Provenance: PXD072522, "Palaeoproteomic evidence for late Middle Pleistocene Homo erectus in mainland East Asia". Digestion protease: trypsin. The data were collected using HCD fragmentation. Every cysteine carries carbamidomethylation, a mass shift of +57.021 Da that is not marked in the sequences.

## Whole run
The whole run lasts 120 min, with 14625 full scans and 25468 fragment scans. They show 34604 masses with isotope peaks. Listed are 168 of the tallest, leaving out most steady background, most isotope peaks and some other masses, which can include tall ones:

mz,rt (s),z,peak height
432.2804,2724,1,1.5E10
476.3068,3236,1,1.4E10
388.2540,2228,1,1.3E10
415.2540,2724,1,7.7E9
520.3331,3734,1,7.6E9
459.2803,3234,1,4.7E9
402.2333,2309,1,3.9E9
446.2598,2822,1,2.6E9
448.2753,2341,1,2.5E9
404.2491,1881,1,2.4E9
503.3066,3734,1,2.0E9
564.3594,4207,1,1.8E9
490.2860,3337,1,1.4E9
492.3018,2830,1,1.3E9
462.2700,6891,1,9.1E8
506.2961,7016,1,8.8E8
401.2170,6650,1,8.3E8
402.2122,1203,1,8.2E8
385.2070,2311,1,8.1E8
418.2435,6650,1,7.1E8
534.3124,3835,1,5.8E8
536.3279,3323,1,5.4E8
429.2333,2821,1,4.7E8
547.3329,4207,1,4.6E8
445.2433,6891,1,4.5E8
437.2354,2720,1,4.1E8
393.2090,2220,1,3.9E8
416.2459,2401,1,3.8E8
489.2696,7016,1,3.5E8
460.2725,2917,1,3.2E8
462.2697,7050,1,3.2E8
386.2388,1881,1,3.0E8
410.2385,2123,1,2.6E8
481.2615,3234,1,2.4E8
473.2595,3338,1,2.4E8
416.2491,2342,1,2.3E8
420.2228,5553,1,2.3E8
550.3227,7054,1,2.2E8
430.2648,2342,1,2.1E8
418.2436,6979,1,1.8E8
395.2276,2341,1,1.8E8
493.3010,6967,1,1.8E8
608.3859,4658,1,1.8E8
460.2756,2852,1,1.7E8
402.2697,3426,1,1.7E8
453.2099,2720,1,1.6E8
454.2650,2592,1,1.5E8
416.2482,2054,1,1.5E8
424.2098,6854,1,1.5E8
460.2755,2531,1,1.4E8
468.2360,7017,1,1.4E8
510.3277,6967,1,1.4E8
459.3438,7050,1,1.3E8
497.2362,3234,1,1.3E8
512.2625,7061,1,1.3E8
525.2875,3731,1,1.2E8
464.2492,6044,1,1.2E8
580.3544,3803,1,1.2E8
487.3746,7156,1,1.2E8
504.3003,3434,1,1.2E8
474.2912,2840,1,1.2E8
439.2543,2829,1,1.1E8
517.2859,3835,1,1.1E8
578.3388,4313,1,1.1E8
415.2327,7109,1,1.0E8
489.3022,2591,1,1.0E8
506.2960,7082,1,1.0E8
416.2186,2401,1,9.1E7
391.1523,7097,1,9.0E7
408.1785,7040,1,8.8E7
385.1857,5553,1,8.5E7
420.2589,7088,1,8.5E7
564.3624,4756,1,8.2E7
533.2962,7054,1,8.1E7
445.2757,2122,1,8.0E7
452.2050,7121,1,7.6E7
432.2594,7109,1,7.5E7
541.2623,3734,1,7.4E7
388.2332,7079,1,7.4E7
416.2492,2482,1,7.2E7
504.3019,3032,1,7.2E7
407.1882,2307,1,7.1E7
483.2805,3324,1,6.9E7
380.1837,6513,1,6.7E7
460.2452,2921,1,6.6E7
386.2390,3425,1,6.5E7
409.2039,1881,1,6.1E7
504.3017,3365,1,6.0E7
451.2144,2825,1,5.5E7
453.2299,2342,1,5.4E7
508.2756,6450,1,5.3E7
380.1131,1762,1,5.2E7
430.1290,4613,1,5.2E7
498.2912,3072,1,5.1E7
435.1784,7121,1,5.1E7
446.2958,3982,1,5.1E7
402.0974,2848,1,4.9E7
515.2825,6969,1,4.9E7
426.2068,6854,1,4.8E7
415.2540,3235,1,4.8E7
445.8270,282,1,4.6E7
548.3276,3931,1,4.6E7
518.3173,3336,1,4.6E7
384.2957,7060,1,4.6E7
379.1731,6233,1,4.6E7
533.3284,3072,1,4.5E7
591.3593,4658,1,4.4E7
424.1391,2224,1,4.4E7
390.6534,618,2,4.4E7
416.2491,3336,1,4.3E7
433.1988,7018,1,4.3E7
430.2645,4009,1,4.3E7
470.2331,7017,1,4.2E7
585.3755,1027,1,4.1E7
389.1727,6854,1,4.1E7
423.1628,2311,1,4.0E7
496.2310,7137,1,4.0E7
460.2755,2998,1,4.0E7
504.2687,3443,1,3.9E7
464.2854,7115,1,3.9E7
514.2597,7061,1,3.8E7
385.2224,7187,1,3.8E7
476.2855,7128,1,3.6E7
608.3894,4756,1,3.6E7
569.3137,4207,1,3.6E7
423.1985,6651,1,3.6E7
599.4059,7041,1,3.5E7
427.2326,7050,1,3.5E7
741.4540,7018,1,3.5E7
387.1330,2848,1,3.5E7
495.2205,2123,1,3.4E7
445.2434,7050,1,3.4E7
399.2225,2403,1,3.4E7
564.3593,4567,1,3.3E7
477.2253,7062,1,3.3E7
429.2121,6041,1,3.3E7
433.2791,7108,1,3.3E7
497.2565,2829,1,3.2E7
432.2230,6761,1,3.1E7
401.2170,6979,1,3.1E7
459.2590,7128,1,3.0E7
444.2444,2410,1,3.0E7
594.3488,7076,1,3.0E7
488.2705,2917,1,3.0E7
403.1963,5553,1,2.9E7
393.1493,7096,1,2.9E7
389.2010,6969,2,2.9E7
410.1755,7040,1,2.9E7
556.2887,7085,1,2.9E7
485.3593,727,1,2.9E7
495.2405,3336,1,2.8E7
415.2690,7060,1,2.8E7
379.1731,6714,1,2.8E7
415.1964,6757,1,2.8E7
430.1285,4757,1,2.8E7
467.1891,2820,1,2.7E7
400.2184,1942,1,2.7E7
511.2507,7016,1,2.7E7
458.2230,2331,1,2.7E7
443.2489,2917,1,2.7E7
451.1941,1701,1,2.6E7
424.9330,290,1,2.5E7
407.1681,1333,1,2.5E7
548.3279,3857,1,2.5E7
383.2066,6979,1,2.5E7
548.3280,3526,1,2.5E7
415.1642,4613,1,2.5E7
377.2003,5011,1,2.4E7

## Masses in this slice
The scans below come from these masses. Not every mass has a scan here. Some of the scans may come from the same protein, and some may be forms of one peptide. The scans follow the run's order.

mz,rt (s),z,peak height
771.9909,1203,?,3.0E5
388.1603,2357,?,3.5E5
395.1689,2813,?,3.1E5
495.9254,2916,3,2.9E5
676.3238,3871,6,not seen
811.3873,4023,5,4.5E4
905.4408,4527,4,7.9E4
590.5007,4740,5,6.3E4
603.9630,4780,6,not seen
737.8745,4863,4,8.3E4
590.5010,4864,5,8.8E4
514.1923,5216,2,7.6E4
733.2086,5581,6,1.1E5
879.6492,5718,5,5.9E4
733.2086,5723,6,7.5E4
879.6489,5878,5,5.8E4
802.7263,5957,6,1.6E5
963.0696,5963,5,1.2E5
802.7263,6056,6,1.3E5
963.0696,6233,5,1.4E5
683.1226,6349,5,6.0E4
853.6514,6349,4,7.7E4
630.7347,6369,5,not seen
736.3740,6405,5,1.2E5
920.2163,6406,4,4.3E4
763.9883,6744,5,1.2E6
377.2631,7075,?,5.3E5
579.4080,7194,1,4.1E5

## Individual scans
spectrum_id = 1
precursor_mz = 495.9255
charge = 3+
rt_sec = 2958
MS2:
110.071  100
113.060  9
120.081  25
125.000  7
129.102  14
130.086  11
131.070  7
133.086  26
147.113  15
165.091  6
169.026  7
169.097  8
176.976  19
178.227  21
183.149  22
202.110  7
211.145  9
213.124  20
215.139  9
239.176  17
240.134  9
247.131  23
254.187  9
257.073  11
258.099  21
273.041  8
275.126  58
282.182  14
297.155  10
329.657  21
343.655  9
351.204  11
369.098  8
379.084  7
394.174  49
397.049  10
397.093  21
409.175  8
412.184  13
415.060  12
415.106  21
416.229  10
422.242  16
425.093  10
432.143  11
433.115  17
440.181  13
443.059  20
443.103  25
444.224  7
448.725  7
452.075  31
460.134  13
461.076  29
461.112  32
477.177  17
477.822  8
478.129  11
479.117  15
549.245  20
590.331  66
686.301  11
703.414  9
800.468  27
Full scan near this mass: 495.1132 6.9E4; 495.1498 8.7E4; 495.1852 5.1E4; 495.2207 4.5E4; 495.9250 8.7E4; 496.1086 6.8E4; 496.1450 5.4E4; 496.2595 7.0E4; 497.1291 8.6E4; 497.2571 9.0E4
Matches:
1. HHHHHPLPAAGFK (0.99)
Peak identities: 110.071 Imm-H | 590.331 y6 | 275.126 b2 | 394.174 b3-H2O | 800.468 y8 | 120.081 Imm-F | 247.131 a2 | 183.149 internal-PL-CO | 549.245 b4 | 422.242 y4 | 147.113 y1 | 129.102 y1-H2O | 282.182 internal-LPA | 412.184 b3 | 351.204 y3 | 130.086 y1-NH3 | 686.301 b5 | 297.155 internal-PAAG | 703.414 y7 | 240.134 internal-PAA | 343.655 b5 2+ | 211.145 internal-PL | 169.097 internal-PA | 444.224 internal-PAAGF | 448.725 b7 2+

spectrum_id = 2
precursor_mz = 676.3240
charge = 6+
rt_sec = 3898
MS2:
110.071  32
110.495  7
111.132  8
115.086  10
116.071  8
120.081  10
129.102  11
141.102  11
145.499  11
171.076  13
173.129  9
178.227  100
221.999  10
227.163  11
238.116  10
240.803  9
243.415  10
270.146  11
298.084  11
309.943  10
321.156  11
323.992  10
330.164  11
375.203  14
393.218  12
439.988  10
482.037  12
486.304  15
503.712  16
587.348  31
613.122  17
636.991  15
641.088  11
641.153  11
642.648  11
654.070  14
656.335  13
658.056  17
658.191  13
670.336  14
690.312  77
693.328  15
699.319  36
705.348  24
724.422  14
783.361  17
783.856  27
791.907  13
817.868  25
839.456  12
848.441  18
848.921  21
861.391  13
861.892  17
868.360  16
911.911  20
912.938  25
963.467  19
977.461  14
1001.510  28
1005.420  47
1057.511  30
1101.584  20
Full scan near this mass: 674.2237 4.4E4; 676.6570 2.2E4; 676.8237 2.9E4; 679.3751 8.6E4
Matches:
1. DFHGHHHHPPPTPASSTVSTTEDTEHLVYNHTTRPL (0.90)
Peak identities: 690.312 b12-H2O 2+ | 1005.420 b8 | 699.319 b12 2+ | 110.071 Imm-H | 587.348 y5 | 1057.511 y18 2+ | 1001.510 y8 | 783.856 b14 2+ M+1 | 912.938 y15 2+ | 817.868 b15-H2O 2+ | 705.348 y18 3+ | 911.911 b17-H2O 2+ | 963.467 y16 2+ | 848.441 y14 2+ | 783.361 b14 2+ | 861.892 b16-H2O 2+ M+1 | 868.360 b7 | 486.304 y4 | 724.422 y6 | 861.391 b16-H2O 2+ | 270.146 internal-TPA | 642.648 y16 3+ | 120.081 Imm-F

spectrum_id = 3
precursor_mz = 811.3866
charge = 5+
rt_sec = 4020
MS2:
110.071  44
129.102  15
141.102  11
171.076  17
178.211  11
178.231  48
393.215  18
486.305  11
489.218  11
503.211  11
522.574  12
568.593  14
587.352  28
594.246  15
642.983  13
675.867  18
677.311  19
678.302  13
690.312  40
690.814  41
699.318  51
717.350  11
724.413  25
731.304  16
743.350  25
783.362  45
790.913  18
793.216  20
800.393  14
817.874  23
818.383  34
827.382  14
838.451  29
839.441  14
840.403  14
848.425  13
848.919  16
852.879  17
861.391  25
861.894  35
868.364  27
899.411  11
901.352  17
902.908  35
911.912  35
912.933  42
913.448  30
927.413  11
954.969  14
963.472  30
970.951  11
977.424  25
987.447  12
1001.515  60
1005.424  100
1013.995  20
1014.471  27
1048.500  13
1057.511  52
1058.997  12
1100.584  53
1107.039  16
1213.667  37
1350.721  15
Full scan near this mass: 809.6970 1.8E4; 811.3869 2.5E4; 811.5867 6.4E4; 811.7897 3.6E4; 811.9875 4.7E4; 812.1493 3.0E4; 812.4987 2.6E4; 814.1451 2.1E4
The same neutral mass as scan 2, at another charge, but 2 min later. Recurring here: scan 2's y4, y5, y6, y8, y14 2+, y15 2+, y16 2+ and y18 2+.
Matches:
1. DFHGHHHHPPPTPASSTVSTTEDTEHLVYNHTTRPL (0.99)
Peak identities: 1005.424 b8 | 1001.515 y8 | 1100.584 y9 | 1057.511 y18 2+ | 699.318 b12 2+ | 783.362 b14 2+ | 110.071 Imm-H | 912.933 y15 2+ | 690.814 b12-H2O 2+ M+1 | 690.312 b12-H2O 2+ | 1213.667 y10 | 911.912 b17-H2O 2+ | 861.894 b16-H2O 2+ M+1 | 818.383 b15-H2O 2+ M+1 | 963.472 y16 2+ | 838.451 y7 | 587.352 y5 | 868.364 b7 | 724.413 y6 | 977.424 a8 | 861.391 b16-H2O 2+ | 817.874 b15-H2O 2+ | 1013.995 y17 2+ | 393.215 internal-PPPT | 675.867 y11 2+ | 790.913 y13 2+ | 731.304 b6 | 1107.039 y19 2+ | 594.246 b5 | 1350.721 y11 | 954.969 y16-NH3 2+ | 848.425 y14 2+ | 1048.500 y18-H2O 2+ | 522.574 b14 3+ | 486.305 y4 | 503.211 b8 2+

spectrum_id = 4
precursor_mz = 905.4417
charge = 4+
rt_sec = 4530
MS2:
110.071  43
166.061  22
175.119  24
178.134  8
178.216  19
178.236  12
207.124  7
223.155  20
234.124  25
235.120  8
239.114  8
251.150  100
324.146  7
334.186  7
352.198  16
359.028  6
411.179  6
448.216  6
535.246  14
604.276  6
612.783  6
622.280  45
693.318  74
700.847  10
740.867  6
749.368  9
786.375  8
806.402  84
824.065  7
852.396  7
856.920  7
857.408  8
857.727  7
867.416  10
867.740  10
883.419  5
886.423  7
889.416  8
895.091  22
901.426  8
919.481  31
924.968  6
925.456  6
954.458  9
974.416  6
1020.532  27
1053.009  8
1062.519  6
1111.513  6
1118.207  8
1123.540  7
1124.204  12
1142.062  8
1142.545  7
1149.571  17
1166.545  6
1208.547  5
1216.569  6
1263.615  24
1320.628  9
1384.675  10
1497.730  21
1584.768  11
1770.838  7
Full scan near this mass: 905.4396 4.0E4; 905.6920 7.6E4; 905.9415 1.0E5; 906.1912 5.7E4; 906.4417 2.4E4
Matches:
1. LHTFESHKDEIFQVHWSPHNETILASSGTDR (0.99)
Peak identities: 251.150 b2 | 806.402 y8 | 693.318 y7 | 622.280 y6 | 110.071 Imm-H | 919.481 y9 | 1020.532 y10 | 175.119 y1 | 1263.615 y12 | 1497.730 y14 | 223.155 a2 | 1149.571 y11 | 352.198 b3 | 535.246 y5 | 1584.768 y15 | 700.847 y13 2+ | 749.368 y14 2+ | 1320.628 b11-NH3 | 954.458 y17 2+ | 235.120 internal-PH | 1053.009 b17-NH3 2+ | 239.114 internal-HT | 1770.838 y16 | 334.186 b3-H2O | 824.065 b20 3+ | 207.124 internal-PH-CO | 324.146 internal-HW | 852.396 b7 | 1123.540 y29 3+ | 411.179 internal-HWS | 612.783 b10 2+ | 448.216 y4 | 740.867 y14-NH3 2+ | 924.968 b15 2+ | 604.276 y6-H2O

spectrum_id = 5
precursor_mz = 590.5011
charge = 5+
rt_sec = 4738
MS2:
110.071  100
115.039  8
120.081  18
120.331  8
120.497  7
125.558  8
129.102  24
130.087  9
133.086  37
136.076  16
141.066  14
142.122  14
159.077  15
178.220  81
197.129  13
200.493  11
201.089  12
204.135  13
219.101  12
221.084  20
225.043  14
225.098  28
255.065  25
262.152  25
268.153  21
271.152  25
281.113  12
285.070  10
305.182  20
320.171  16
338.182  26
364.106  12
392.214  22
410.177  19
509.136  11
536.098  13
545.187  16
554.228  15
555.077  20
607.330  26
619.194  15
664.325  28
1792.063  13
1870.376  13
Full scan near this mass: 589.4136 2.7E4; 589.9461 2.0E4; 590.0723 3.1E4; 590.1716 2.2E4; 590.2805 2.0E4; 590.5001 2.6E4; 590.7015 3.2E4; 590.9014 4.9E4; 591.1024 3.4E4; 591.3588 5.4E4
Matches:
1. LSHILEM[+15.9949]DHFALVVHEQIQYHSTGK (0.60)
Peak identities: 110.071 Imm-H | 664.325 y11 2+ | 338.182 b3 | 129.102 y1-H2O | 392.214 y4 | 305.182 y3 | 120.081 Imm-F | 320.171 b3-H2O | 136.076 Imm-Y | 204.135 y2 | 130.087 y1-NH3

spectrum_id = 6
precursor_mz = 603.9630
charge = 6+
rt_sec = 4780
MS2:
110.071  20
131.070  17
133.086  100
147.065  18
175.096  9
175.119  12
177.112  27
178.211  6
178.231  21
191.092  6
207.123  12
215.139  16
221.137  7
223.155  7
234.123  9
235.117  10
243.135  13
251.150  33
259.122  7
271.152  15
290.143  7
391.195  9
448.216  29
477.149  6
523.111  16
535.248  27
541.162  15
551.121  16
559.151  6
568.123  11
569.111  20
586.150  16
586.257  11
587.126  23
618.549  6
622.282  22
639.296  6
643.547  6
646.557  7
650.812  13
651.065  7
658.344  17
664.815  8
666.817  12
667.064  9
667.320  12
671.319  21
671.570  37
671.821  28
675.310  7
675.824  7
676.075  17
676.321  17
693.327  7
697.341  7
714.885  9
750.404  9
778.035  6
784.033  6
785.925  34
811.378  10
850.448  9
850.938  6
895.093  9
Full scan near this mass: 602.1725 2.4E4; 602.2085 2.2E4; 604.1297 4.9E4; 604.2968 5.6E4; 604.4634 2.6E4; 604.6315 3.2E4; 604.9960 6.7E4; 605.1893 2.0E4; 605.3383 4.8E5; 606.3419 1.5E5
The same neutral mass as scan 4, at another charge, but 4 min later. Shared peaks include that scan's b2, y1, y4, y5, y6 and y7.
Matches:
1. LHTFESHKDEIFQVHWSPHNETILASSGTDR (0.90)
Peak identities: 251.150 b2 | 448.216 y4 | 535.248 y5 | 622.282 y6 | 110.071 Imm-H | 175.119 y1 | 391.195 y3 | 223.155 a2 | 259.122 y5-H2O 2+ | 675.310 y7-H2O | 693.327 y7 | 290.143 y2 | 697.341 b6-H2O

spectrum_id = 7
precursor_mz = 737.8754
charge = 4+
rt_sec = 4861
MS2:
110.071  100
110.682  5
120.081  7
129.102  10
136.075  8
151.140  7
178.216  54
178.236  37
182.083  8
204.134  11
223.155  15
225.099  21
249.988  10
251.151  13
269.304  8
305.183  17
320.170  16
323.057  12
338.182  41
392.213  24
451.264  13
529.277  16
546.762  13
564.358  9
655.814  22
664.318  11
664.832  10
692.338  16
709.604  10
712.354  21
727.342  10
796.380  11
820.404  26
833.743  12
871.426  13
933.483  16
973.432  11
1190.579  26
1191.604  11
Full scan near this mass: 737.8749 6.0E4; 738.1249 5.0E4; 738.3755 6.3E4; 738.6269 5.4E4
Matches:
1. LSHILEM[+15.9949]DHFALVVHEQIQYHSTGK (0.98)
Peak identities: 110.071 Imm-H | 338.182 b3 | 1190.579 y10 | 820.404 y7 | 392.213 y4 | 655.814 b11 2+ | 712.354 b12 2+ | 225.099 internal-SH | 305.183 y3 | 529.277 y5 | 692.338 y6 | 320.170 b3-H2O | 933.483 y8 | 223.155 internal-HI-CO | 251.151 internal-HI | 451.264 b4 | 546.762 b9 2+ | 664.318 y11 2+ | 204.134 y2 | 129.102 y1-H2O | 709.604 y24 4+ | 564.358 b5 | 136.075 Imm-Y | 120.081 Imm-F

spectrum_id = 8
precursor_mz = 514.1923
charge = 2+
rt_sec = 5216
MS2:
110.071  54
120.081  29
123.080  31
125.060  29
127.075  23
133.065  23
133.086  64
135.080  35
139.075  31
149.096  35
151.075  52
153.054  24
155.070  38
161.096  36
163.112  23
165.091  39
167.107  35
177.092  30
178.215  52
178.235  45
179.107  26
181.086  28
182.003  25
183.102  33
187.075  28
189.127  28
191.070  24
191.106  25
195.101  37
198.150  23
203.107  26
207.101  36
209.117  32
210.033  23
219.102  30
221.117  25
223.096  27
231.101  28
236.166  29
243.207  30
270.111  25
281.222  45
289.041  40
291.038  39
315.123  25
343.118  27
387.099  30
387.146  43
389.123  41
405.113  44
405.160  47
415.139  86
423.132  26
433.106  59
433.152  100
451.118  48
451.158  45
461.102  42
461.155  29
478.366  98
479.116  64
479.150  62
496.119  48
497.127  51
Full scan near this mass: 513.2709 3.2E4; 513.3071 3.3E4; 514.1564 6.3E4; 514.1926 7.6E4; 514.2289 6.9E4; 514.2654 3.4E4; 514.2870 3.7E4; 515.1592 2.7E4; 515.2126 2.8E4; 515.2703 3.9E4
Matches:
1. CDECGKAST (0.80)
Peak identities: 405.113 b3 | 207.101 y2 | 387.099 b3-H2O

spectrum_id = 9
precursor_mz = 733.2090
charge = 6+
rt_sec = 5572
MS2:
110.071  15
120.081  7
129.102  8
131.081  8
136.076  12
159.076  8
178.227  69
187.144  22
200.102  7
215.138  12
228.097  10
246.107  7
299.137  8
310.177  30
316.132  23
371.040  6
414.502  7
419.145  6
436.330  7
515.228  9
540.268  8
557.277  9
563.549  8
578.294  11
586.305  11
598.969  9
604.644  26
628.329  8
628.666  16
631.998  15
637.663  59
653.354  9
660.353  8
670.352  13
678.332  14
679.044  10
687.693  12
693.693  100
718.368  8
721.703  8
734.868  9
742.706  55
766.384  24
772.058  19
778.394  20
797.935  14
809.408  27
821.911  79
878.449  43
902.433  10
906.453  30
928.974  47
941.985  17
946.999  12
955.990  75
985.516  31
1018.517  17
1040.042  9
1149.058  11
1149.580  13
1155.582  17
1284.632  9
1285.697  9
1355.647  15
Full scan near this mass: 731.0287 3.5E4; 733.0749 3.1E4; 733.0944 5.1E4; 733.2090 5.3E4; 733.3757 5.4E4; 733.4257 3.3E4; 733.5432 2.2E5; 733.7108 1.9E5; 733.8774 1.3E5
Matches:
1. TGSAPHLTHHTLHNIHGVPAM[+15.9949]AQLTLSSLAEHHEVLTEYK (0.98)
Peak identities: 693.693 b20 3+ | 821.911 y14 2+ | 955.990 b18 2+ | 637.663 b18 3+ | 742.706 b21 3+ | 928.974 y16 2+ | 878.449 y15 2+ | 985.516 y17 2+ | 310.177 y2 | 906.453 b17 2+ | 809.408 b15 2+ | 604.644 b17 3+ | 766.384 b22 3+ | 316.132 internal-PAM[+15.9949] | 187.144 internal-LT-CO | 778.394 y13 2+ | 1018.517 y8 | 1155.582 y9 | 110.071 Imm-H | 1355.647 y11 | 678.332 y11 2+ | 1149.580 y20-H2O 2+ | 136.076 Imm-Y | 946.999 b18-H2O 2+ | 215.138 internal-LT | 586.305 internal-PHLTH | 1149.058 b22 2+ | 578.294 y9 2+ | 228.097 b3-H2O | 902.433 b9 | 515.228 internal-PAM[+15.9949]AQ | 1040.042 b20 2+ | 653.354 y5 | 1284.632 y10 | 734.868 y12 2+ | 129.102 y1-H2O | 159.076 b2 | 131.081 a2 | 299.137 b4-H2O | 540.268 y4 | 246.107 b3 | 200.102 internal-AQ

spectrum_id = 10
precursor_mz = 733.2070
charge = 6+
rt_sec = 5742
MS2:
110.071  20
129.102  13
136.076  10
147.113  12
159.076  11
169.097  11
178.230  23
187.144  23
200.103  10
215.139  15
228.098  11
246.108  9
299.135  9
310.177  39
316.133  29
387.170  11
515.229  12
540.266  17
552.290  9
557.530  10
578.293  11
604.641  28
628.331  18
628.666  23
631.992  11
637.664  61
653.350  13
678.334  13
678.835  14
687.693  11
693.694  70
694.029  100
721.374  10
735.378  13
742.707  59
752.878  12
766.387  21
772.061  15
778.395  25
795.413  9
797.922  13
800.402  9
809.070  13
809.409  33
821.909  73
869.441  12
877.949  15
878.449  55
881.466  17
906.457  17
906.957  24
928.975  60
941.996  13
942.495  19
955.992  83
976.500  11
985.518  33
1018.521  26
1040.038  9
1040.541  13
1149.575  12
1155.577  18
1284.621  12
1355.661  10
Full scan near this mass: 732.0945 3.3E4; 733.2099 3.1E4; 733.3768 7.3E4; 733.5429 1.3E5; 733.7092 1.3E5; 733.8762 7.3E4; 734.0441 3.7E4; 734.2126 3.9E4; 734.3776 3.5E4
Same precursor as scan 9, but 3 min later. Shared peaks include scan 9's y10, y11, y11 2+, y13 2+, y14 2+, y15 2+, y16 2+ and y17 2+.
Matches:
1. TGSAPHLTHHTLHNIHGVPAM[+15.9949]AQLTLSSLAEHHEVLTEYK (0.99)
Peak identities: 694.029 b20 3+ M+1 | 955.992 b18 2+ | 821.909 y14 2+ | 693.694 b20 3+ | 637.664 b18 3+ | 928.975 y16 2+ | 742.707 b21 3+ | 878.449 y15 2+ | 310.177 y2 | 809.409 b15 2+ | 985.518 y17 2+ | 316.133 internal-PAM[+15.9949] | 604.641 b17 3+ | 1018.521 y8 | 778.395 y13 2+ | 906.957 b17 2+ M+1 | 187.144 internal-LT-CO | 766.387 b22 3+ | 110.071 Imm-H | 1155.577 y9 | 881.466 y7 | 906.457 b17 2+ | 540.266 y4 | 877.949 b16 2+ | 215.139 internal-LT | 678.835 y11 2+ M+1 | 129.102 y1-H2O | 678.334 y11 2+ | 653.350 y5 | 1040.541 y18-H2O 2+ | 809.070 b23 3+ | 1284.621 y10 | 147.113 y1 | 515.229 internal-PAM[+15.9949]AQ | 1149.575 y20-H2O 2+ | 752.878 b14 2+ | 869.441 b16-NH3 2+ | 228.098 b3-H2O | 159.076 b2 | 387.170 internal-PAM[+15.9949]A | 169.097 internal-AP | 578.293 y9 2+ | 200.103 internal-AQ | 1355.661 y11 | 136.076 Imm-Y | 1040.038 b20 2+ | 246.108 b3 | 299.135 b4-H2O

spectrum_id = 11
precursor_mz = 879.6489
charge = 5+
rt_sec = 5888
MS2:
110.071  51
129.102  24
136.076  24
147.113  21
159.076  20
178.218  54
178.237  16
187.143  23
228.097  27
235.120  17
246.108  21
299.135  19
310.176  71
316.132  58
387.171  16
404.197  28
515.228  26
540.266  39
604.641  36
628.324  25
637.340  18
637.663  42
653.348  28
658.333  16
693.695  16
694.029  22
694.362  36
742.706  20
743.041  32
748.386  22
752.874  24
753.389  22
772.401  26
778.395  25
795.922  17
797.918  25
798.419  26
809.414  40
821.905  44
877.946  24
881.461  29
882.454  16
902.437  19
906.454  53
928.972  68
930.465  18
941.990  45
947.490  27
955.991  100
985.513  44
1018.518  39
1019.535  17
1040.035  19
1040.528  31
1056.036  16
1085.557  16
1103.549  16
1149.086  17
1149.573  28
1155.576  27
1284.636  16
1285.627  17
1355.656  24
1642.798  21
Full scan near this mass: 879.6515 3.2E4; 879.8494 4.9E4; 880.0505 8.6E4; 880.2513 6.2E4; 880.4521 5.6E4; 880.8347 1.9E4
Same neutral mass as scan 9, at another charge, but 5 min later. The peaks in common include scan 9's y5, y8, y9, y11, y13 2+, y14 2+, y16 2+ and y17 2+.
Matches:
1. TGSAPHLTHHTLHNIHGVPAM[+15.9949]AQLTLSSLAEHHEVLTEYK (0.99)
Peak identities: 955.991 b18 2+ | 310.176 y2 | 928.972 y16 2+ | 316.132 internal-PAM[+15.9949] | 906.454 b17 2+ | 110.071 Imm-H | 985.513 y17 2+ | 821.905 y14 2+ | 637.663 b18 3+ | 809.414 b15 2+ | 540.266 y4 | 1018.518 y8 | 604.641 b17 3+ | 694.362 b20 3+ M+2 | 743.041 b21 3+ M+1 | 1040.528 y18-H2O 2+ | 881.461 y7 | 1149.573 y20-H2O 2+ | 653.348 y5 | 228.097 b3-H2O | 1155.576 y9 | 515.228 internal-PAM[+15.9949]AQ | 778.395 y13 2+ | 1355.656 y11 | 877.946 b16 2+ | 129.102 y1-H2O | 136.076 Imm-Y | 752.874 b14 2+ | 694.029 b20 3+ M+1 | 246.108 b3 | 1642.798 y14 | 147.113 y1 | 159.076 b2 | 742.706 b21 3+ | 1040.035 b20 2+ | 299.135 b4-H2O | 235.120 internal-PH | 387.171 internal-PAM[+15.9949]A | 1085.557 y29 3+ | 693.695 b20 3+

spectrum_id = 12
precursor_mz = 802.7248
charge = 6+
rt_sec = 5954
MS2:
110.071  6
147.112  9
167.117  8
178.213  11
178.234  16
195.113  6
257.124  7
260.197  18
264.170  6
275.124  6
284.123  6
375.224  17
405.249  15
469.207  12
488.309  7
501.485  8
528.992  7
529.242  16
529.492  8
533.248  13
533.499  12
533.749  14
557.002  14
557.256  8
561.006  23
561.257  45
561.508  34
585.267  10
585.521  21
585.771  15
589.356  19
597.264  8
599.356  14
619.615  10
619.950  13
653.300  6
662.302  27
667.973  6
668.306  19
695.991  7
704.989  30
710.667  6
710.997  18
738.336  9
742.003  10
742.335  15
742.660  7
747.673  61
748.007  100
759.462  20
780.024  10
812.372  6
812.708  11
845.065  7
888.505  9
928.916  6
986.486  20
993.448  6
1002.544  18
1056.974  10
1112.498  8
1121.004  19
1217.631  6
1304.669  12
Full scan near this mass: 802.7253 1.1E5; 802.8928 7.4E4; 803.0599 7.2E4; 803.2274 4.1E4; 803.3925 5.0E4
Matches:
1. EGNSSQNWQRFYQLTKLLDSM[+15.9949]HEVVENLLNYCFQTFLDK (0.50)
2. SLCPWVSYLPQPYAELEEVSSHVGKVFM[+15.9949]ARNYEFLAYEASK (0.10)
The fragments do not clearly separate these candidates.
Peak identities for the first candidate: 668.306 y10 2+ | 375.224 y3 | 585.267 b10-H2O 2+ | 147.112 y1 | 110.071 Imm-H

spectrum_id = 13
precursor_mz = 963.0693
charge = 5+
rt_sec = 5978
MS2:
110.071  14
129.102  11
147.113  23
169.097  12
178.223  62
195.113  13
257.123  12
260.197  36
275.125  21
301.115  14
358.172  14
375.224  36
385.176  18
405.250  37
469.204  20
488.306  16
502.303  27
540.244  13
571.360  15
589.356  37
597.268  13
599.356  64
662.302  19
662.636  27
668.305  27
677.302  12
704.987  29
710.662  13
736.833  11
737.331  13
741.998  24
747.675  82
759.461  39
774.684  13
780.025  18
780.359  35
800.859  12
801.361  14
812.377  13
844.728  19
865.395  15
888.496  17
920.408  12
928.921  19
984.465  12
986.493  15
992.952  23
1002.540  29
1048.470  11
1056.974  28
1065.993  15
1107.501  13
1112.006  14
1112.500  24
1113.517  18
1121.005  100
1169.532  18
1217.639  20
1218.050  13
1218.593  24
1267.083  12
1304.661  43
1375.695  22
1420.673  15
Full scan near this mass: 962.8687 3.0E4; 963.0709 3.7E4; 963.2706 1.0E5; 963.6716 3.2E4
Matches:
1. EGNSSQNWQRFYQLTKLLDSM[+15.9949]HEVVENLLNYCFQTFLDK (0.60)
2. AVEVYSSAFQILESYDLERDLEDFRAQM[+15.9949]NGVYGHYDARPLK (0.10)
The fragments do not clearly separate these candidates.
Peak identities for the first candidate: 375.224 y3 | 668.305 y10 2+ | 147.113 y1 | 110.071 Imm-H | 301.115 b3 | 984.465 b16 2+ | 129.102 y1-H2O

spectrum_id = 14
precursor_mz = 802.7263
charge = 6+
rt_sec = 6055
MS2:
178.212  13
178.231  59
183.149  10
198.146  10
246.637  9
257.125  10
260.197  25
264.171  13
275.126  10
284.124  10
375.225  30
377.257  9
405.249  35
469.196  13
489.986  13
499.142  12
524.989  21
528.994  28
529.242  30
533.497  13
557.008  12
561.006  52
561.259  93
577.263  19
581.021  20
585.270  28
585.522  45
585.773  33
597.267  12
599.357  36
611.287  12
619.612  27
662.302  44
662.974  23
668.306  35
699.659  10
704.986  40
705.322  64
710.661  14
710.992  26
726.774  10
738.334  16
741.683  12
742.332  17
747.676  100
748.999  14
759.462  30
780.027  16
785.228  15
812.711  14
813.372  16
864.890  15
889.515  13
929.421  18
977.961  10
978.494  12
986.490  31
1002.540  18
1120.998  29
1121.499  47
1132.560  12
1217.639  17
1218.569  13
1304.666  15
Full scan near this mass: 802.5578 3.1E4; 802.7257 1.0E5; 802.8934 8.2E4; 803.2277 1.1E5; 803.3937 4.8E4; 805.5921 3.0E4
Matches:
1. EGNSSQNWQRFYQLTKLLDSM[+15.9949]HEVVENLLNYCFQTFLDK (0.60)
2. SLCPWVSYLPQPYAELEEVSSHVGKVFM[+15.9949]ARNYEFLAYEASK (0.05)
The fragments do not clearly separate these candidates.
Peak identities for the first candidate: 668.306 y10 2+ | 375.225 y3 | 813.372 b13 2+ | 611.287 y9 2+

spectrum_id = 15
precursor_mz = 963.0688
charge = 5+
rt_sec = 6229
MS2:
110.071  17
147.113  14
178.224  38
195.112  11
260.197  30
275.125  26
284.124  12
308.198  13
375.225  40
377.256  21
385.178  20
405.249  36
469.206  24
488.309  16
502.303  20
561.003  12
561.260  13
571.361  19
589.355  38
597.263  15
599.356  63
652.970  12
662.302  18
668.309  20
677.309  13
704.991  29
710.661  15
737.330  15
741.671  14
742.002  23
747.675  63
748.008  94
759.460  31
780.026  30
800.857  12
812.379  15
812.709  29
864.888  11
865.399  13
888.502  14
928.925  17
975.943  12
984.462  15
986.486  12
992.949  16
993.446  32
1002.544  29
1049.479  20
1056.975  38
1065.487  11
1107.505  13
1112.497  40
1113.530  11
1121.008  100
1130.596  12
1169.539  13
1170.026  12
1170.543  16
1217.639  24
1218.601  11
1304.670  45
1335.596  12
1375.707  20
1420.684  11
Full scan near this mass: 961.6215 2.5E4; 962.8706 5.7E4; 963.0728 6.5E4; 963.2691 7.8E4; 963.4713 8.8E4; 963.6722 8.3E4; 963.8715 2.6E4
Matches:
1. EGNSSQNWQRFYQLTKLLDSM[+15.9949]HEVVENLLNYCFQTFLDK (0.50)
Peak identities: 375.225 y3 | 668.309 y10 2+ | 110.071 Imm-H | 984.462 b16 2+ | 147.113 y1 | 1335.596 y10 | 975.943 b16-NH3 2+

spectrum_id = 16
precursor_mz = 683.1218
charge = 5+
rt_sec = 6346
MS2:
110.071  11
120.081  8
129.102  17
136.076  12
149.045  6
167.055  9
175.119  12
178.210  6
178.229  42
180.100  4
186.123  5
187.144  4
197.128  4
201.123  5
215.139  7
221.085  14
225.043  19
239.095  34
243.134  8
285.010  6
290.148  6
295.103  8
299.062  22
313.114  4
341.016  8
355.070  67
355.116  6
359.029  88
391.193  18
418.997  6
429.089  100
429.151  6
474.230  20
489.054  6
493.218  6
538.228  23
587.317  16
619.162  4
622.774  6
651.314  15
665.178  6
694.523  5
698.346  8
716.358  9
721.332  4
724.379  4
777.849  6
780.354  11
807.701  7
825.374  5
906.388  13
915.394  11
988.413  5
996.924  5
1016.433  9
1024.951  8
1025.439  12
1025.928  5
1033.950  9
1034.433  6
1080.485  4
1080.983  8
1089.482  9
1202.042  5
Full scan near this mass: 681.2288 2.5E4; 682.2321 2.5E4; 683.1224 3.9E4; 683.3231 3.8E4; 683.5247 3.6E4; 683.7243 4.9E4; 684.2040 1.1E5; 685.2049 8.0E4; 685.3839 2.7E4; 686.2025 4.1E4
Matches:
1. EDTEEHHLRDYFEQYGKIEVIEIM[+15.9949]TDR (0.90)
Peak identities: 538.228 y4 | 474.230 y4-CH4SO | 391.193 y3 | 587.317 y5-CH4SO | 651.314 y5 | 906.388 b14-H2O 2+ | 175.119 y1 | 136.076 Imm-Y | 1025.439 b16 2+ | 780.354 y6 | 110.071 Imm-H | 915.394 b14 2+ | 1016.433 b16-H2O 2+ | 716.358 y6-CH4SO | 1089.482 b17 2+ | 1080.983 b17-NH3 2+ | 120.081 Imm-F | 290.148 y2 | 622.774 b10-H2O 2+ | 777.849 b12-H2O 2+ | 1202.042 b19-NH3 2+ | 988.413 b15-NH3 2+ | 996.924 b15 2+ | 1080.485 b17-H2O 2+

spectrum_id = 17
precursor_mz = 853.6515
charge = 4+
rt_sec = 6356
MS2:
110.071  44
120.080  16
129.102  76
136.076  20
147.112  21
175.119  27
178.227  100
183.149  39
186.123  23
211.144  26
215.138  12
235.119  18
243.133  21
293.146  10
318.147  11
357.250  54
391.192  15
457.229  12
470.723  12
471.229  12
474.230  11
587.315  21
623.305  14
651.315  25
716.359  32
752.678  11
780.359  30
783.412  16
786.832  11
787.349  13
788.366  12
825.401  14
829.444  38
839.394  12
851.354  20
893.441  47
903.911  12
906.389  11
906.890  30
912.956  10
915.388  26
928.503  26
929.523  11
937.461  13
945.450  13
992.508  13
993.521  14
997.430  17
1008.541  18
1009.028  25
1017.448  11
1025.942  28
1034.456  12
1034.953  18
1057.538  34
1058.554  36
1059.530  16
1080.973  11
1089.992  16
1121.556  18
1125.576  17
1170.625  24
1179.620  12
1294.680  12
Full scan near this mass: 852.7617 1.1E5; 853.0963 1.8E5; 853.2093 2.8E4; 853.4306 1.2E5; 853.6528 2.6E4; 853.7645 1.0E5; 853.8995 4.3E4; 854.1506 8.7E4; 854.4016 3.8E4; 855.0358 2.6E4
The same neutral mass as scan 16, in a different charge state and at about the same time. Shared peaks include that scan's b14 2+, y1, y3, y5 and y6.
Matches:
1. EDTEEHHLRDYFEQYGKIEVIEIM[+15.9949]TDR (0.90)
Peak identities: 893.441 y7 | 110.071 Imm-H | 829.444 y7-CH4SO | 716.359 y6-CH4SO | 906.890 b14-NH3 2+ | 780.359 y6 | 175.119 y1 | 915.388 b14 2+ | 651.315 y5 | 587.315 y5-CH4SO | 851.354 b13 2+ | 136.076 Imm-Y | 1121.556 y9 | 120.080 Imm-F | 783.412 y13-NH3 2+ | 391.192 y3 | 992.508 y8 | 474.230 y4-CH4SO | 1080.973 b17-NH3 2+ | 786.832 b12 2+ | 906.389 b14-H2O 2+

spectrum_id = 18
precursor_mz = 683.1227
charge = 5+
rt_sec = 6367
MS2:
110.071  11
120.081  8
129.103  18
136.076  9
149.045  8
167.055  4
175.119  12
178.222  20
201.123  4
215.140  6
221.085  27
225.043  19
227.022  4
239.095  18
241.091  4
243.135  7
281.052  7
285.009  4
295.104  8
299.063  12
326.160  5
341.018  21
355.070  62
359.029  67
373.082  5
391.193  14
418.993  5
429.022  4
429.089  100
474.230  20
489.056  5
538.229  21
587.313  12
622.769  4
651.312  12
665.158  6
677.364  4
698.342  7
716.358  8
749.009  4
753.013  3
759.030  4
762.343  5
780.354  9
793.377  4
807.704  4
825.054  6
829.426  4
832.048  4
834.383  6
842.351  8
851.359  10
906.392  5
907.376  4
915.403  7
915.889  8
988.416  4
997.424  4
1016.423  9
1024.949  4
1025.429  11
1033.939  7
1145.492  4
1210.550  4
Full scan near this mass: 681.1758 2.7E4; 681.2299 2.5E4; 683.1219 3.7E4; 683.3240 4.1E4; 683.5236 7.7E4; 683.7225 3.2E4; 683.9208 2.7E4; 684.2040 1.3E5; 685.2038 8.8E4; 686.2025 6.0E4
Same neutral mass as scan 17, in a different charge state and at about the same time. The peaks in common include scan 17's b13 2+, y1, y3, y5 and y6.
Matches:
1. EDTEEHHLRDYFEQYGKIEVIEIM[+15.9949]TDR (0.90)
Peak identities: 538.229 y4 | 474.230 y4-CH4SO | 391.193 y3 | 175.119 y1 | 587.313 y5-CH4SO | 651.312 y5 | 110.071 Imm-H | 1025.429 b16 2+ | 851.359 b13 2+ | 1016.423 b16-H2O 2+ | 780.354 y6 | 136.076 Imm-Y | 120.081 Imm-F | 716.358 y6-CH4SO | 842.351 b13-H2O 2+ | 906.392 b14-H2O 2+ | 762.343 y6-H2O | 326.160 y5 2+ | 1210.550 b19 2+ | 988.416 b15-NH3 2+ | 622.769 b10-H2O 2+

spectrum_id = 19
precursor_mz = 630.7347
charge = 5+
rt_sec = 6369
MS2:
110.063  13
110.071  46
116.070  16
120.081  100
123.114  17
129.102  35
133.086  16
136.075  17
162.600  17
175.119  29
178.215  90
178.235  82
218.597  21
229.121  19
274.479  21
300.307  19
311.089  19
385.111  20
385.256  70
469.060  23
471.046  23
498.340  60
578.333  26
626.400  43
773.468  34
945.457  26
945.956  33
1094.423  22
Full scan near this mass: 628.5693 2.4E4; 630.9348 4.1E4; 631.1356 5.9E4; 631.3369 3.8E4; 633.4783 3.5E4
Matches:
1. IDVHLHDALGRPHQCGTIQLDFQLPLR (0.90)
Peak identities: 120.081 Imm-F | 385.256 y3 | 498.340 y4 | 110.071 Imm-H | 626.400 y5 | 773.468 y6 | 945.956 b17-NH3 2+ | 175.119 y1 | 578.333 b5 | 945.457 b17-H2O 2+ | 229.121 b2

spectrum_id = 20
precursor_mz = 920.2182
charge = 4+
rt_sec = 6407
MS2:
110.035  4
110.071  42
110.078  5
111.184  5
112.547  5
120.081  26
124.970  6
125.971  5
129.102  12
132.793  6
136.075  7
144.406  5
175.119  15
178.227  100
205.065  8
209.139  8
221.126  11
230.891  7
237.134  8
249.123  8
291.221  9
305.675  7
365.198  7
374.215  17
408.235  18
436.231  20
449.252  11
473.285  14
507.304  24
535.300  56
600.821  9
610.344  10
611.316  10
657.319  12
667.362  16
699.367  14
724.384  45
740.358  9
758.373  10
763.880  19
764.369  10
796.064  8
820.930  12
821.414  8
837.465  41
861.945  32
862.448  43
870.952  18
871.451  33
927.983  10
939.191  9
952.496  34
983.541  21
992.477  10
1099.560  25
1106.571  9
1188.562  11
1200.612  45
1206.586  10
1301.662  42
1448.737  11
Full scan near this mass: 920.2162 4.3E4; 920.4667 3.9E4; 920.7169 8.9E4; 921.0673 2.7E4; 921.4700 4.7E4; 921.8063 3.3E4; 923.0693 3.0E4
Matches:
1. LGQHVPTLHPTSEELTIAGM[+15.9949]TFTTFDLGGHVQAR (0.99)
Peak identities: 535.300 b5 | 1200.612 y11 | 724.384 y7 | 862.448 b16-NH3 2+ | 1301.662 y12 | 110.071 Imm-H | 837.465 y8 | 952.496 y9 | 871.451 b16 2+ M+1 | 861.945 b16-H2O 2+ | 120.081 Imm-F | 1099.560 y10 | 507.304 a5 | 983.541 b9 | 436.231 b4 | 763.880 b14 2+ | 408.235 a4 | 870.952 b16 2+ | 374.215 y3 | 667.362 y6 | 175.119 y1 | 699.367 b13 2+ | 473.285 y4 | 1448.737 y13 | 449.252 internal-PTLH | 610.344 y5 | 1106.571 b21-H2O 2+ | 205.065 internal-GM[+15.9949] | 209.139 internal-HV-CO | 237.134 internal-HV | 249.123 internal-TF | 305.675 y5 2+

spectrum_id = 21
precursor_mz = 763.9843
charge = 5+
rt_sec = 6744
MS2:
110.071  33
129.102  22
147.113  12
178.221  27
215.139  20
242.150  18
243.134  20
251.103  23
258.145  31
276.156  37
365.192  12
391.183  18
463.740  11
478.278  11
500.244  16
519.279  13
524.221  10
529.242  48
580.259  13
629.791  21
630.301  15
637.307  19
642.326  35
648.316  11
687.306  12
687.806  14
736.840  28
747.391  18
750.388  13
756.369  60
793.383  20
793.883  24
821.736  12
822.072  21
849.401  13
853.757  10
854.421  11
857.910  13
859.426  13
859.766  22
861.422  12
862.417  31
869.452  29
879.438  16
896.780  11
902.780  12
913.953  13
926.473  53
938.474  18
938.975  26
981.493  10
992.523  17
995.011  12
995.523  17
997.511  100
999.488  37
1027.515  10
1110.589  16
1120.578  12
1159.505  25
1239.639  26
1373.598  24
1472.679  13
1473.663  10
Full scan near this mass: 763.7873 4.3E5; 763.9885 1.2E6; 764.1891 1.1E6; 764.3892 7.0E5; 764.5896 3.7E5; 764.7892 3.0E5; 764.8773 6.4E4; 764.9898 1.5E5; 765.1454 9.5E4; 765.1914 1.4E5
Matches:
1. DYIHINIGALELSAN[+0.9840]HNILQIVDVCHDVEKDEK (0.60)
2. DYIHINIGALELSANHNILQIVDVCHDVEKDEK isolated at M+1 (0.15)
3. DYIHINIGALELSANHNILQ[+0.9840]IVDVCHDVEKDEK (0.15)
4. DYIHINIGALELSANHN[+0.9840]ILQIVDVCHDVEKDEK (0.05)
Peak identities for the first candidate: 997.511 b9 | 756.369 b6 | 926.473 b8 | 529.242 b4 | 999.488 y8 | 276.156 y2 | 642.326 b5 | 110.071 Imm-H | 258.145 y2-H2O | 862.417 y7 | 869.452 b7 | 736.840 y12 2+ | 938.975 b17 2+ | 1239.639 b11 | 1159.505 y9 | 793.883 y13 2+ M+1 | 1373.598 y11 | 251.103 a2 | 129.102 y1-H2O | 859.766 y22 3+ | 629.791 y10 2+ | 822.072 y21 3+ | 215.139 internal-LE-CO | 793.383 y13 2+ | 243.134 internal-LE | 391.183 y3 | 242.150 internal-LQ | 747.391 y6 | 1110.589 b10 | 500.244 y8 2+ | 630.301 y5-H2O | 687.806 y11 2+ M+1 | 580.259 y9 2+ | 1472.679 y12 | 519.279 y4 | 913.953 y15 2+ | 687.306 y11 2+ | 365.192 y6-H2O 2+ | 147.113 y1 | 902.780 y23 3+ | 463.740 b8 2+ | 648.316 y5 | 478.278 internal-IHIN | 1027.515 y17 2+

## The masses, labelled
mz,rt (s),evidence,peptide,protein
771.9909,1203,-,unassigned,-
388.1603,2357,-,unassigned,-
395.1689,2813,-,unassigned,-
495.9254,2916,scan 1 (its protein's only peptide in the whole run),HHHHHPLPAAGFK,MEPCE (rests on one peptide)
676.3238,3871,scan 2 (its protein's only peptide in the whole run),DFHGHHHHPPPTPASSTVSTTEDTEHLVYNHTTRPL,SPINT1 (rests on one peptide)
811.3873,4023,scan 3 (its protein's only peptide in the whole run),DFHGHHHHPPPTPASSTVSTTEDTEHLVYNHTTRPL,SPINT1 (rests on one peptide)
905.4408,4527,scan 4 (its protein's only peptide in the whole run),LHTFESHKDEIFQVHWSPHNETILASSGTDR,RBBP7 (rests on one peptide)
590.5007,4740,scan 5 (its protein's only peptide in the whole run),LSHILEM[+15.9949]DHFALVVHEQIQYHSTGK (uncertain),"CBS, if the peptide is right (rests on one peptide)"
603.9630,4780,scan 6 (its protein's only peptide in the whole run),LHTFESHKDEIFQVHWSPHNETILASSGTDR,RBBP7 (rests on one peptide)
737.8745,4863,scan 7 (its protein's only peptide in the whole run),LSHILEM[+15.9949]DHFALVVHEQIQYHSTGK,CBS (rests on one peptide)
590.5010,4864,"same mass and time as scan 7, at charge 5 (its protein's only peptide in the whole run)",LSHILEM[+15.9949]DHFALVVHEQIQYHSTGK,CBS (rests on one peptide)
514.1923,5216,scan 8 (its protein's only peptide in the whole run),CDECGKAST (uncertain),"ZNF117, if the peptide is right (rests on one peptide)"
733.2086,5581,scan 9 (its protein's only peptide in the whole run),TGSAPHLTHHTLHNIHGVPAM[+15.9949]AQLTLSSLAEHHEVLTEYK,QTRT2 (rests on one peptide)
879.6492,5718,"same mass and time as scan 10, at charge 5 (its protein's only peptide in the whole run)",TGSAPHLTHHTLHNIHGVPAM[+15.9949]AQLTLSSLAEHHEVLTEYK,QTRT2 (rests on one peptide)
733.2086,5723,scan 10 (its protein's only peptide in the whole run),TGSAPHLTHHTLHNIHGVPAM[+15.9949]AQLTLSSLAEHHEVLTEYK,QTRT2 (rests on one peptide)
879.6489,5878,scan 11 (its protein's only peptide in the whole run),TGSAPHLTHHTLHNIHGVPAM[+15.9949]AQLTLSSLAEHHEVLTEYK,QTRT2 (rests on one peptide)
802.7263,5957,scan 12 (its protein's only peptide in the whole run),EGNSSQNWQRFYQLTKLLDSM[+15.9949]HEVVENLLNYCFQTFLDK (uncertain),"NR3C1, if the peptide is right (rests on one peptide)"
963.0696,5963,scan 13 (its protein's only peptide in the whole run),EGNSSQNWQRFYQLTKLLDSM[+15.9949]HEVVENLLNYCFQTFLDK (uncertain),"NR3C1, if the peptide is right (rests on one peptide)"
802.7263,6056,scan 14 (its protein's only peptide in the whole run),EGNSSQNWQRFYQLTKLLDSM[+15.9949]HEVVENLLNYCFQTFLDK (uncertain),"NR3C1, if the peptide is right (rests on one peptide)"
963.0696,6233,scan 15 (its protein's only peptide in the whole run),EGNSSQNWQRFYQLTKLLDSM[+15.9949]HEVVENLLNYCFQTFLDK (uncertain),"NR3C1, if the peptide is right (rests on one peptide)"
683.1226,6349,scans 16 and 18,EDTEEHHLRDYFEQYGKIEVIEIM[+15.9949]TDR,HNRNPA1 (or a close relative)
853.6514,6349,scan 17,EDTEEHHLRDYFEQYGKIEVIEIM[+15.9949]TDR,HNRNPA1 (or a close relative)
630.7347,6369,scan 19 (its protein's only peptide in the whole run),IDVHLHDALGRPHQCGTIQLDFQLPLR,TARS2 (rests on one peptide)
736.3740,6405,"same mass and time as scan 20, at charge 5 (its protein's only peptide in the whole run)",LGQHVPTLHPTSEELTIAGM[+15.9949]TFTTFDLGGHVQAR,SAR1B (rests on one peptide)
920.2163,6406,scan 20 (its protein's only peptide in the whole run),LGQHVPTLHPTSEELTIAGM[+15.9949]TFTTFDLGGHVQAR,SAR1B (rests on one peptide)
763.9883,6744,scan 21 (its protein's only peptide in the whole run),DYIHINIGALELSAN[+0.9840]HNILQIVDVCHDVEKDEK (modification uncertain),DDX5 (rests on one peptide)
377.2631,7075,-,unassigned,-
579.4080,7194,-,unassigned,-